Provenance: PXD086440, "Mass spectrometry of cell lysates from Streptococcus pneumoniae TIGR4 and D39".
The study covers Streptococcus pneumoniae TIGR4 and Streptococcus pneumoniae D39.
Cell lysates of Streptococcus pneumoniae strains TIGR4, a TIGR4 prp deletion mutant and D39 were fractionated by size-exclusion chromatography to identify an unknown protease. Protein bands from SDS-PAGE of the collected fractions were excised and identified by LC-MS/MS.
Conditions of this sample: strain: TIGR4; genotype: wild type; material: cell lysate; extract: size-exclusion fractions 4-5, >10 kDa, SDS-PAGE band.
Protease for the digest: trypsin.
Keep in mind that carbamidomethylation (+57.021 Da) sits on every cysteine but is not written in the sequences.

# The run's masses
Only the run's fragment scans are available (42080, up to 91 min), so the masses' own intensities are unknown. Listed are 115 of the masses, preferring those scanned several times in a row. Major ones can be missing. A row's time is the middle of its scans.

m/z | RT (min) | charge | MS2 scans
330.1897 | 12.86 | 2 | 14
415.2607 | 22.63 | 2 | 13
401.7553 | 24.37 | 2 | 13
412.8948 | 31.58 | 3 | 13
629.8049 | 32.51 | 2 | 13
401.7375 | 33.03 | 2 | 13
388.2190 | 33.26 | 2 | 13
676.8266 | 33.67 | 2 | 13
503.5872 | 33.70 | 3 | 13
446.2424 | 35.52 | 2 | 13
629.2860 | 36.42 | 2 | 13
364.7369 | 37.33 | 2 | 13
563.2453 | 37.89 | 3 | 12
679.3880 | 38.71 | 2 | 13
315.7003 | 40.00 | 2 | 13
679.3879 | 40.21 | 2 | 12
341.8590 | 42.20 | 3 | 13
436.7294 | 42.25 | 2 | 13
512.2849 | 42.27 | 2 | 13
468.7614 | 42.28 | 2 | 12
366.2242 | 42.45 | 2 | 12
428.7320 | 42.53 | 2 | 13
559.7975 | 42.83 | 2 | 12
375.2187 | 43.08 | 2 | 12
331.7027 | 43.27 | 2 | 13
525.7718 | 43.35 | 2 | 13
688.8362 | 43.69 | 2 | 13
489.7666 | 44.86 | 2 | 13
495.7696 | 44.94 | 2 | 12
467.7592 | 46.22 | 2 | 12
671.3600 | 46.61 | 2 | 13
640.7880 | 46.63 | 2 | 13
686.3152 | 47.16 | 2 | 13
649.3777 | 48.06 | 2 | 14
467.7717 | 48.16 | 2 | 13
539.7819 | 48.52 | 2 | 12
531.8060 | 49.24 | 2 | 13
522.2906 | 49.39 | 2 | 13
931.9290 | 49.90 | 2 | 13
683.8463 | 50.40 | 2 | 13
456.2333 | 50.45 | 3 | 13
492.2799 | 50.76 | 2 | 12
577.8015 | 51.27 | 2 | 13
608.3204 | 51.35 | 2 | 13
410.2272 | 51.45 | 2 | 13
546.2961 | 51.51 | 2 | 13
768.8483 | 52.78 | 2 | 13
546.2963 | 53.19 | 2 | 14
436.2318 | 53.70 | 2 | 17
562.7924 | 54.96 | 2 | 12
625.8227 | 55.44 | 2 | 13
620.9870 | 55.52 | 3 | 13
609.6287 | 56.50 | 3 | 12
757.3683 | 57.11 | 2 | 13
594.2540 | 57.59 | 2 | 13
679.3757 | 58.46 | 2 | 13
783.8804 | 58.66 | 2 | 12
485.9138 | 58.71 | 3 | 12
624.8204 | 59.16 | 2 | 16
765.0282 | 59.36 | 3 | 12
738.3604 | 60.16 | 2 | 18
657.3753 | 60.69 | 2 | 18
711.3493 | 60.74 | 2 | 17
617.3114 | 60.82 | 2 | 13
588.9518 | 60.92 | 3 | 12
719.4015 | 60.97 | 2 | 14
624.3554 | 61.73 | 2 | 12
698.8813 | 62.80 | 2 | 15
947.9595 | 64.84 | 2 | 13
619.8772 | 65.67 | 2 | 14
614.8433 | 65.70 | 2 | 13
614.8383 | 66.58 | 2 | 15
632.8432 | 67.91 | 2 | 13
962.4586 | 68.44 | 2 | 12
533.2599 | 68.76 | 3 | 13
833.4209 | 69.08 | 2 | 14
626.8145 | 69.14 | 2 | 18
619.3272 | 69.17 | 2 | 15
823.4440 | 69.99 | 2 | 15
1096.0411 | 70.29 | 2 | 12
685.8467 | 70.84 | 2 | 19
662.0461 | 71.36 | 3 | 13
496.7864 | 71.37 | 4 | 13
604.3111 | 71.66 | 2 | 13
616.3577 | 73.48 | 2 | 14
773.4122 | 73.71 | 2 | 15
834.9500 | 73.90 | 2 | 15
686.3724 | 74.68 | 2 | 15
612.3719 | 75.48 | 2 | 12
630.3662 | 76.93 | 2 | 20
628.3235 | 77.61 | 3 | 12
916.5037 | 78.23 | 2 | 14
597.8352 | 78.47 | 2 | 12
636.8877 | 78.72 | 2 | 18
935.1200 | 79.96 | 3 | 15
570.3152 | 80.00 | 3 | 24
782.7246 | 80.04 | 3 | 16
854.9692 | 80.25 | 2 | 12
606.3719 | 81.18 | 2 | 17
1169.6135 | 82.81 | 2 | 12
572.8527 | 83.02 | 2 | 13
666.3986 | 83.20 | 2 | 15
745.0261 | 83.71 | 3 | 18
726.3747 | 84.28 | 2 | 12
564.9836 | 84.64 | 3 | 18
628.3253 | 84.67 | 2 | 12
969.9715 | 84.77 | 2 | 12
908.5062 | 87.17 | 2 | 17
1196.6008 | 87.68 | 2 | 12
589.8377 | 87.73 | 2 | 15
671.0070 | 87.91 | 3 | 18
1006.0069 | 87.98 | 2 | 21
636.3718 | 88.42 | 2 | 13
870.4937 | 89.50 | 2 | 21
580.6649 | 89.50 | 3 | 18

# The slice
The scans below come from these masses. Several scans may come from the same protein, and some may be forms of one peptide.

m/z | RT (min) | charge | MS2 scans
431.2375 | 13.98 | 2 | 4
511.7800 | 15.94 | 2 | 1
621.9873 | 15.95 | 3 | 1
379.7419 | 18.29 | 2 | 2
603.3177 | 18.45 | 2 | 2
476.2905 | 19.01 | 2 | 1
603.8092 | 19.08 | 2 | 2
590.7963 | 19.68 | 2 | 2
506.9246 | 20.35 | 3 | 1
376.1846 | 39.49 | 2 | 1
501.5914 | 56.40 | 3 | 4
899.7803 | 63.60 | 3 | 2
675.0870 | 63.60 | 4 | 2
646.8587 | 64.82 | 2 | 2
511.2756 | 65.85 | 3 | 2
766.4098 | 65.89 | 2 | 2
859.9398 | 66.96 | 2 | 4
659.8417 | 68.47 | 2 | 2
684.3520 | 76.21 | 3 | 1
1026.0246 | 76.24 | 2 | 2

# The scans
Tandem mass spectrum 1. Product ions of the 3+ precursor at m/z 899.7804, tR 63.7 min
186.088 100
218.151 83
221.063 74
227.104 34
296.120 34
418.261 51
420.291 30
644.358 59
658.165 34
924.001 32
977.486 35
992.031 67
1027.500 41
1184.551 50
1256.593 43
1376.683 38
Annotated peaks:
186.088,b2
218.151,y2
227.104,int PE
418.261,y4
644.358,y6
992.031,y18 2+
1027.500,b20 2+
1376.683,y13
Peptide matches:
1. NASGAQDAHEAIRPSSVFNTPESIAK (60%)

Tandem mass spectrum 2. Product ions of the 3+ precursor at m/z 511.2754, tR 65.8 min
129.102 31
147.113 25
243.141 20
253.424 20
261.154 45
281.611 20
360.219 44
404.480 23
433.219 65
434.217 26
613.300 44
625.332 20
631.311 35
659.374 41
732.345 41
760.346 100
Annotated peaks:
129.102,y1-H2O
147.113,y1
261.154,y2
360.219,y3
433.219,b3
613.300,b5-H2O
631.311,b5
659.374,y6
Peptide matches:
1. RFEPTELGEIVNK (99%)

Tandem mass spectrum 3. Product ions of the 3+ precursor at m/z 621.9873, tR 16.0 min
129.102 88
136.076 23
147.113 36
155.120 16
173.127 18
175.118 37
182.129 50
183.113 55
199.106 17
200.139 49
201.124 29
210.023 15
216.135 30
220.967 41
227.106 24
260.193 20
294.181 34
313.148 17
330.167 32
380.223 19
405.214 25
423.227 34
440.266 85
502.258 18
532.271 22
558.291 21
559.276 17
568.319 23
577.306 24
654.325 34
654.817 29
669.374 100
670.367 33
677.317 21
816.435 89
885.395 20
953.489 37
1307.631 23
Annotated peaks:
175.118,y1
200.139,a2
216.135,int SK
423.227,y4-NH3
440.266,y4
532.271,y9-H2O 2+
568.319,y5
654.325,y11 2+
669.374,y6
816.435,y7
953.489,y8
1307.631,y11
Peptide matches:
1. QVNSKPEQHFTQPPAR (90%)

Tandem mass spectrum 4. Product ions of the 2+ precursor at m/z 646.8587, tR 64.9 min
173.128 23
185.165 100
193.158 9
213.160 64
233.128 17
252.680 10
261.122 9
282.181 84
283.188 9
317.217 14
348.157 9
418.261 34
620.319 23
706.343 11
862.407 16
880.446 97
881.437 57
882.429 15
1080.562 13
Annotated peaks:
185.165,a2
213.160,b2
233.128,int PY-CO
261.122,int PY
282.181,b3-H2O
317.217,y3
348.157,int PYS
418.261,y4
620.319,y6
880.446,y8
1080.562,y10
Peptide matches:
1. LVSIPYSDTGLK (90%)

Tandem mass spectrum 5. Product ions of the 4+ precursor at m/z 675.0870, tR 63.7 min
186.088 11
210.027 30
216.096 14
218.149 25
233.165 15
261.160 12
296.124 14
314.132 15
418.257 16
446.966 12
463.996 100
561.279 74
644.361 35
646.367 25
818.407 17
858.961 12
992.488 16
Annotated peaks:
186.088,b2
218.149,y2
644.361,y6
858.961,y16 2+
Peptide matches:
1. NASGAQDAHEAIRPSSVFNTPESIAK (60%)

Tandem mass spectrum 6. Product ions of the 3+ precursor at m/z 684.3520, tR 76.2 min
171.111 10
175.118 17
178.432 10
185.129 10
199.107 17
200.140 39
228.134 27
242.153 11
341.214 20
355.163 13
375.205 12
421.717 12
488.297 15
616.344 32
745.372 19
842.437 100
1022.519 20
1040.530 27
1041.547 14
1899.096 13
Annotated peaks:
171.111,int LG
175.118,y1
185.129,int IA
199.107,int PT
200.140,a2
228.134,b2
341.214,b3
355.163,int PEQ
375.205,y3
421.717,y7 2+
616.344,y5
745.372,y6
842.437,y7
1022.519,y9-H2O
1040.530,y9
Peptide matches:
1. NLLQELGQDPTPEQIAER (90%)

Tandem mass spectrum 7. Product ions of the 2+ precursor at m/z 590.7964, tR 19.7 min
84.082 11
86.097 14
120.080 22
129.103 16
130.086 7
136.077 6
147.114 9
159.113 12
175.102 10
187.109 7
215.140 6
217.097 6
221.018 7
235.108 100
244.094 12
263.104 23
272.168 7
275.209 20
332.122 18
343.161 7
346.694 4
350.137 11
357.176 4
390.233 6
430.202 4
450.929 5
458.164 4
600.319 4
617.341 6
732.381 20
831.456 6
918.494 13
Annotated peaks:
84.082,imm. K-NH3
120.080,imm. F
129.103,y1-H2O
130.086,y1-NH3
147.114,y1
159.113,int SV-CO
187.109,int SV
235.108,a2
244.094,int DQ
263.104,b2
275.209,y2
332.122,b3-H2O
343.161,int VDQ
350.137,b3
390.233,y3
831.456,y7
918.494,y8
Peptide matches:
1. DFSVDQVDKK (99%)

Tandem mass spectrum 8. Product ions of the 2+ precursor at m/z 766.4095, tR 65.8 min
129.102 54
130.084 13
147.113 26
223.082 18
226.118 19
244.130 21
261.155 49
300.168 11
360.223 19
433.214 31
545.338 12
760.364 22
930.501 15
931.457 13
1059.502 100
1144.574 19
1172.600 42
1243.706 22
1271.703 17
The same neutral mass as scan 2, at another charge and at about the same time. The peaks in common include that scan's b3, y1, y2 and y3.
Annotated peaks:
129.102,y1-H2O
130.084,y1-NH3
147.113,y1
244.130,y2-NH3
261.155,y2
360.223,y3
433.214,b3
760.364,b6
1059.502,b9
1172.600,b10
Peptide matches:
1. RFEPTELGEIVNK (99%)

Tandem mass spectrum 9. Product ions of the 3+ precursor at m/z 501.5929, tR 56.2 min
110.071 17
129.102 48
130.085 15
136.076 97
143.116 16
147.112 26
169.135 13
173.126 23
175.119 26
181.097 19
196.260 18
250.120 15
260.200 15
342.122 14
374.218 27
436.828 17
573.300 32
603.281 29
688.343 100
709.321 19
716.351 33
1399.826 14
Annotated peaks:
175.119,y1
374.218,y3
573.300,y5
603.281,b5
688.343,y6
716.351,b6
Peptide matches:
1. KIDMDLVDAQQAR (99%)

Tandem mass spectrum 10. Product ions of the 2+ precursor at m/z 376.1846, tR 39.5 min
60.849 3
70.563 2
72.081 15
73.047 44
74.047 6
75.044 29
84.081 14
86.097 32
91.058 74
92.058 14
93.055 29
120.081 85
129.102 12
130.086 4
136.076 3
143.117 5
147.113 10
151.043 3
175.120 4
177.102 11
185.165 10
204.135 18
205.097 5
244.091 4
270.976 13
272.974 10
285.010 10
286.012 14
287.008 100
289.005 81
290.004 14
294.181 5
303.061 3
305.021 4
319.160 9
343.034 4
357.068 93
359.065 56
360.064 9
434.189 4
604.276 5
Annotated peaks:
84.081,imm. K-NH3
86.097,imm. L/I
120.081,imm. F
129.102,y1-H2O
130.086,y1-NH3
147.113,y1
177.102,a2
204.135,y2
205.097,b2
319.160,y3
434.189,y4
Peptide matches:
1. FGLDDGK (99%)

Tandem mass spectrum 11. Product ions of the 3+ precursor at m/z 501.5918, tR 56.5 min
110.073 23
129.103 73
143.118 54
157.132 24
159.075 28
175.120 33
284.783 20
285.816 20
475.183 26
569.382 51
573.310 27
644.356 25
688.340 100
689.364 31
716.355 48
The same precursor as scan 9 and at about the same time. Shared peaks include scan 9's b6, y1, y5 and y6.
Annotated peaks:
175.120,y1
475.183,int IDMD
573.310,y5
688.340,y6
716.355,b6
Peptide matches:
1. KIDMDLVDAQQAR (90%)

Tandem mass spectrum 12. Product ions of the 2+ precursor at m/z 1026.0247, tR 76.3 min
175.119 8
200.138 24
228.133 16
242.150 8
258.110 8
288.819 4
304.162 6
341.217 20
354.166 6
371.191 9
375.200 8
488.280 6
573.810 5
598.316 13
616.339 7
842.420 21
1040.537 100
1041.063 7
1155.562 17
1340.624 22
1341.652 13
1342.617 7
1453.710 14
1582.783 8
Same neutral mass as scan 6, in a different charge state and at about the same time. Shared peaks include scan 6's b2, b3, y1, y3, y5, y7 and y9.
Annotated peaks:
175.119,y1
200.138,a2
228.133,b2
242.150,int LQ
304.162,y2
341.217,b3
371.191,int LQE
375.200,y3
488.280,y4
598.316,b5
616.339,y5
842.420,y7
1040.537,y9
1155.562,y10
1340.624,y12
1453.710,y13
1582.783,y14
Peptide matches:
1. NLLQELGQDPTPEQIAER (99%)

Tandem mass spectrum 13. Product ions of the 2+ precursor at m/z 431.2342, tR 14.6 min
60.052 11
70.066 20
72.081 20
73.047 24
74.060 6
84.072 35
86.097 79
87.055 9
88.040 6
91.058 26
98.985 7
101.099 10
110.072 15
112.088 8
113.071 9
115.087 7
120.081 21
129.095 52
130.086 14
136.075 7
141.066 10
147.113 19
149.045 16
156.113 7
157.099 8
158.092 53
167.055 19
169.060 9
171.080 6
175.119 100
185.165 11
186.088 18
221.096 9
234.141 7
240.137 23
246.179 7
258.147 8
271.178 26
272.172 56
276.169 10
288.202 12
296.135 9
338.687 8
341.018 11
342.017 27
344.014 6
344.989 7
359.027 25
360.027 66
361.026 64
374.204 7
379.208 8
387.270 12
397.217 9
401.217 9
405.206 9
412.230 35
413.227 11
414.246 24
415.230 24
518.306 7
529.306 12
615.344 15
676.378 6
Annotated peaks:
70.066,imm. P
87.055,a1
112.088,imm. R-NH3
120.081,imm. F
158.092,a2
169.060,b2-NH3
175.119,y1
186.088,b2
272.172,y2
338.687,y5 2+
374.204,y6 2+
401.217,y3
529.306,y4
676.378,y5
Peptide matches:
1. NAFKEPR (99%)

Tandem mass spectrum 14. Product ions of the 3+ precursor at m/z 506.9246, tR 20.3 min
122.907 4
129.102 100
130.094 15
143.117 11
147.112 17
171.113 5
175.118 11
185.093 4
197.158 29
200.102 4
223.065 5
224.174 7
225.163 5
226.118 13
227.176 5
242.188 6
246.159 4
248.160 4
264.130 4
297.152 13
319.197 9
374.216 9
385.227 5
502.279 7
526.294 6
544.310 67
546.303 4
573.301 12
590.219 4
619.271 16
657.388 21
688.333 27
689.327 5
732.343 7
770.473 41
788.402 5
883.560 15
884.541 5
Against scan 9, the neutral mass is about 16.00 Da heavier. Recurring here: scan 9's y1, y3, y5 and y6. Moved by the same mass: that scan's b5 to 619.271.
Annotated peaks:
175.118,y1
224.174,b2-H2O
225.163,b2-NH3
242.188,b2
246.159,y2
374.216,y3
502.279,y4
573.301,y5
619.271,b5
688.333,y6
Peptide matches:
1. KIDM(+15.99)DLVDAQQAR (99%)
Probably co-isolated: KIILPQATK, 2+, precursor 506.33. Ions: y1 147.112, y2 248.160, y3 319.197, y5 544.310, y7 770.473, y8 883.560

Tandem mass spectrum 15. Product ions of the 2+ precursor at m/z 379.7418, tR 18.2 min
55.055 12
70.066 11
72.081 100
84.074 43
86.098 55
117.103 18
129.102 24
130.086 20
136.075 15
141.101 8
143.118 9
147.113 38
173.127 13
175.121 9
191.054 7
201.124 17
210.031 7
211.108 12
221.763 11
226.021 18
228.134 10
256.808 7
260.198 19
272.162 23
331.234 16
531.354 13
Annotated peaks:
72.081,imm. V
86.098,imm. L/I
129.102,y1-H2O
130.086,y1-NH3
147.113,y1
173.127,int SI-CO
201.124,int SI
211.108,b2-NH3
228.134,b2
260.198,y2
272.162,int SIA
331.234,y3
531.354,y5
Peptide matches:
1. VQSIALK (75%)

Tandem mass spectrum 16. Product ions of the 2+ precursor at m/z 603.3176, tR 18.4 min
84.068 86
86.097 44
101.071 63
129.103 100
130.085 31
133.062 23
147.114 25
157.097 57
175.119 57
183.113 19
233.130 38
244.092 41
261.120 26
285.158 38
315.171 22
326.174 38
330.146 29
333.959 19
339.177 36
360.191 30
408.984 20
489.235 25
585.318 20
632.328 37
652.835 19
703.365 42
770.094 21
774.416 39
Annotated peaks:
101.071,imm. Q
129.103,a2
130.085,y1-NH3
147.114,y1
157.097,b2
285.158,b3
632.328,y6
703.365,y7
774.416,y8
Peptide matches:
1. GVQFAANGSQVK (99%)

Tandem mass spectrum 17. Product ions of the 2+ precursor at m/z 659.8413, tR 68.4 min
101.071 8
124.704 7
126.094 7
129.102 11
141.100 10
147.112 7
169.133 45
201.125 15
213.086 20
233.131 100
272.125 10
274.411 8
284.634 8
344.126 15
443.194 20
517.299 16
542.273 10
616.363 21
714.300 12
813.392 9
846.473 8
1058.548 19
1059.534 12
Annotated peaks:
129.102,y1-H2O
147.112,y1
213.086,int PD
233.131,a2
272.125,int VGD
344.126,int PDM
443.194,int PDMV
517.299,y5
616.363,y6
846.473,y8
1058.548,y10
Peptide matches:
1. M(+15.99)LPDMVVGDVVK (90%)

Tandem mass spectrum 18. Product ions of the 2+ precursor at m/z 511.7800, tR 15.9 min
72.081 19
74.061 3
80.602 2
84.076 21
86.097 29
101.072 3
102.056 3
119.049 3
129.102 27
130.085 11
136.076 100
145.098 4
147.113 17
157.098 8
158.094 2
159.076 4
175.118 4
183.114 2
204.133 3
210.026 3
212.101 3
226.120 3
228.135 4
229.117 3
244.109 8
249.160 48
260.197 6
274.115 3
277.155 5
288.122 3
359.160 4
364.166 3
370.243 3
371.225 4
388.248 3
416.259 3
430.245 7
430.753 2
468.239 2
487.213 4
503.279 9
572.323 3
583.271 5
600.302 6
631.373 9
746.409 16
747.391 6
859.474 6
Annotated peaks:
86.097,imm. L/I
101.072,imm. Q
129.102,y1-H2O
130.085,y1-NH3
136.076,imm. Y
147.113,y1
229.117,int LD
249.160,a2
260.197,y2
277.155,b2
370.243,y3-H2O
371.225,y3-NH3
388.248,y3
430.245,y7 2+
487.213,int DKDQ
503.279,y4
631.373,y5
746.409,y6
859.474,y7
Peptide matches:
1. YLDKDQLK (99%)

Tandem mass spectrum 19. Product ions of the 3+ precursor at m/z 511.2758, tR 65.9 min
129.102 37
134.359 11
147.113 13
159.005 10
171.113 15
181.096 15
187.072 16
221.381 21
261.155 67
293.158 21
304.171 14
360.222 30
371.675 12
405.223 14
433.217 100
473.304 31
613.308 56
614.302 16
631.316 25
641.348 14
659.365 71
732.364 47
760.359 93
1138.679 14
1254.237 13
The same neutral mass as scan 8, in a different charge state and at about the same time. Recurring here: that scan's b3, b6, y1, y2 and y3.
Annotated peaks:
129.102,y1-H2O
147.113,y1
171.113,int LG
187.072,int GE
261.155,y2
304.171,b2
360.222,y3
371.675,b6-H2O 2+
405.223,a3
433.217,b3
473.304,y4
613.308,b5-H2O
631.316,b5
659.365,y6
732.364,a6
760.359,b6
Peptide matches:
1. RFEPTELGEIVNK (99%)

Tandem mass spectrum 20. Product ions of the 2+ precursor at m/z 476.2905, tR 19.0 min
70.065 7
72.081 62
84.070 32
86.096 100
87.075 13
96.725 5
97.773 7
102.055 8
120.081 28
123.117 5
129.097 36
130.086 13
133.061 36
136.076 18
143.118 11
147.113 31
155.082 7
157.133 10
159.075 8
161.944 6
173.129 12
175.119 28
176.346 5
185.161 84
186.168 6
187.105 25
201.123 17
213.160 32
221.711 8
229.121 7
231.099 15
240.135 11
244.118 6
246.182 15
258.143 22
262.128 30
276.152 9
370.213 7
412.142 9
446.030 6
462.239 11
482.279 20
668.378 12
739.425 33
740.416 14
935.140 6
Annotated peaks:
72.081,imm. V
86.096,imm. L/I
175.119,y1
213.160,b2
240.135,int ASV-H2O
258.143,int ASV
370.213,y7 2+
482.279,y4
668.378,y6
739.425,y7
Peptide matches:
1. VLASVGHIR (99%)

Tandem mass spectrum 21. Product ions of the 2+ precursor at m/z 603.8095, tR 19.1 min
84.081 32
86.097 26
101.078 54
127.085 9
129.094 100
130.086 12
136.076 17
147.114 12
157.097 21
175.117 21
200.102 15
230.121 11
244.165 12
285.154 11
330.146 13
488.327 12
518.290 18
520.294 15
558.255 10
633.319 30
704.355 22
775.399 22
Compared with scan 16, this peptide measures about 0.98 Da heavier. Shared peaks include scan 16's b2, b3 and y1. Shifted by that mass: that scan's y6 to 633.319, y7 to 704.355, y8 to 775.399.
Annotated peaks:
84.081,imm. K-NH3
130.086,y1-NH3
147.114,y1
157.097,b2
285.154,b3
518.290,y5
633.319,y6
704.355,y7
775.399,y8
Peptide matches:
1. GVQFAAN(+0.98)GSQVK (98%)

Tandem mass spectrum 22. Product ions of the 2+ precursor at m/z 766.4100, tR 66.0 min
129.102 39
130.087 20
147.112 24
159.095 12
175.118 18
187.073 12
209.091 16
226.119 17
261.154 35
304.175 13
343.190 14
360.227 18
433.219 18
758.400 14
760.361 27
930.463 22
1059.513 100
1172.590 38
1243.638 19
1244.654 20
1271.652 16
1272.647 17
The same neutral mass as scan 19, in a different charge state and at about the same time. Shared peaks include scan 19's b2, b3, b6, y1, y2 and y3.
Annotated peaks:
129.102,y1-H2O
130.087,y1-NH3
147.112,y1
261.154,y2
304.175,b2
360.227,y3
433.219,b3
760.361,b6
930.463,b8
1059.513,b9
1172.590,b10
1271.652,b11
1272.647,b11 M+1
Peptide matches:
1. RFEPTELGEIVNK (99%)

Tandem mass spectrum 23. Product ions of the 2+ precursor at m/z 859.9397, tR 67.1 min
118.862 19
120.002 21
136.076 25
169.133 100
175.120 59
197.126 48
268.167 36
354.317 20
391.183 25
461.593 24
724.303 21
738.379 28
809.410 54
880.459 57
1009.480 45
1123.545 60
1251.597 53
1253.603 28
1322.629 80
Annotated peaks:
175.120,y1
268.167,int PVA
738.379,y6
809.410,y7
880.459,y8
1009.480,y9
1123.545,y10
1251.597,y11
1322.629,y12
Peptide matches:
1. ISPVAQNEAASFITDR (99%)

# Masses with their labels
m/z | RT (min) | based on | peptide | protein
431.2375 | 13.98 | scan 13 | NAFKEPR | topA
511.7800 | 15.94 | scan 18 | YLDKDQLK | topA
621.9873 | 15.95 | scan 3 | QVNSKPEQHFTQPPAR | topA
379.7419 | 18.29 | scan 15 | VQSIALK (uncertain) | topA, if the peptide is right
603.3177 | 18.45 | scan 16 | GVQFAANGSQVK | topA
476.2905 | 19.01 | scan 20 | VLASVGHIR | topA
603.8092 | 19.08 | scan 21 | GVQFAAN(+0.98)GSQVK | topA
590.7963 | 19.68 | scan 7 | DFSVDQVDKK | topA
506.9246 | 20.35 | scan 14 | KIDM(+15.99)DLVDAQQAR | topA
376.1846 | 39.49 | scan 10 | FGLDDGK | sigA
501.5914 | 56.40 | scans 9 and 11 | KIDMDLVDAQQAR | topA
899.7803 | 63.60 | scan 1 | NASGAQDAHEAIRPSSVFNTPESIAK (uncertain) | topA, if the peptide is right
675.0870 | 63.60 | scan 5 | NASGAQDAHEAIRPSSVFNTPESIAK (uncertain) | topA, if the peptide is right
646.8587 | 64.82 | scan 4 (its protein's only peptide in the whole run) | LVSIPYSDTGLK | dnaA (rests on one peptide)
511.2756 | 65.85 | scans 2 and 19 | RFEPTELGEIVNK | topA
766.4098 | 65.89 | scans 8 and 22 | RFEPTELGEIVNK | topA
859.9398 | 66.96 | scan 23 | ISPVAQNEAASFITDR | topA
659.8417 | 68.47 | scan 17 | M(+15.99)LPDMVVGDVVK | topA
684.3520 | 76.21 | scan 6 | NLLQELGQDPTPEQIAER | sigA
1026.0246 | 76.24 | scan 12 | NLLQELGQDPTPEQIAER | sigA

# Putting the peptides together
- Scans 2, 3, 7, 8, 9, 11, 13, 14, 16, 17, 18, 19, 20, 21, 22 and 23: 10 peptides of DNA topoisomerase 1 (topA, A0A0H2ZPV8). These scans cover residues 38-46, 131-150, 246-255, 316-331, 371-378, 408-419, 435-462 and 502-514 of its 695 residues. Scans 1, 5 and 15 may belong here too.
- Scans 6, 10 and 12: 2 peptides of RNA polymerase sigma factor SigA (sigA, P0A4I9). These scans cover residues 225-242 and 319-325 of its 369 residues.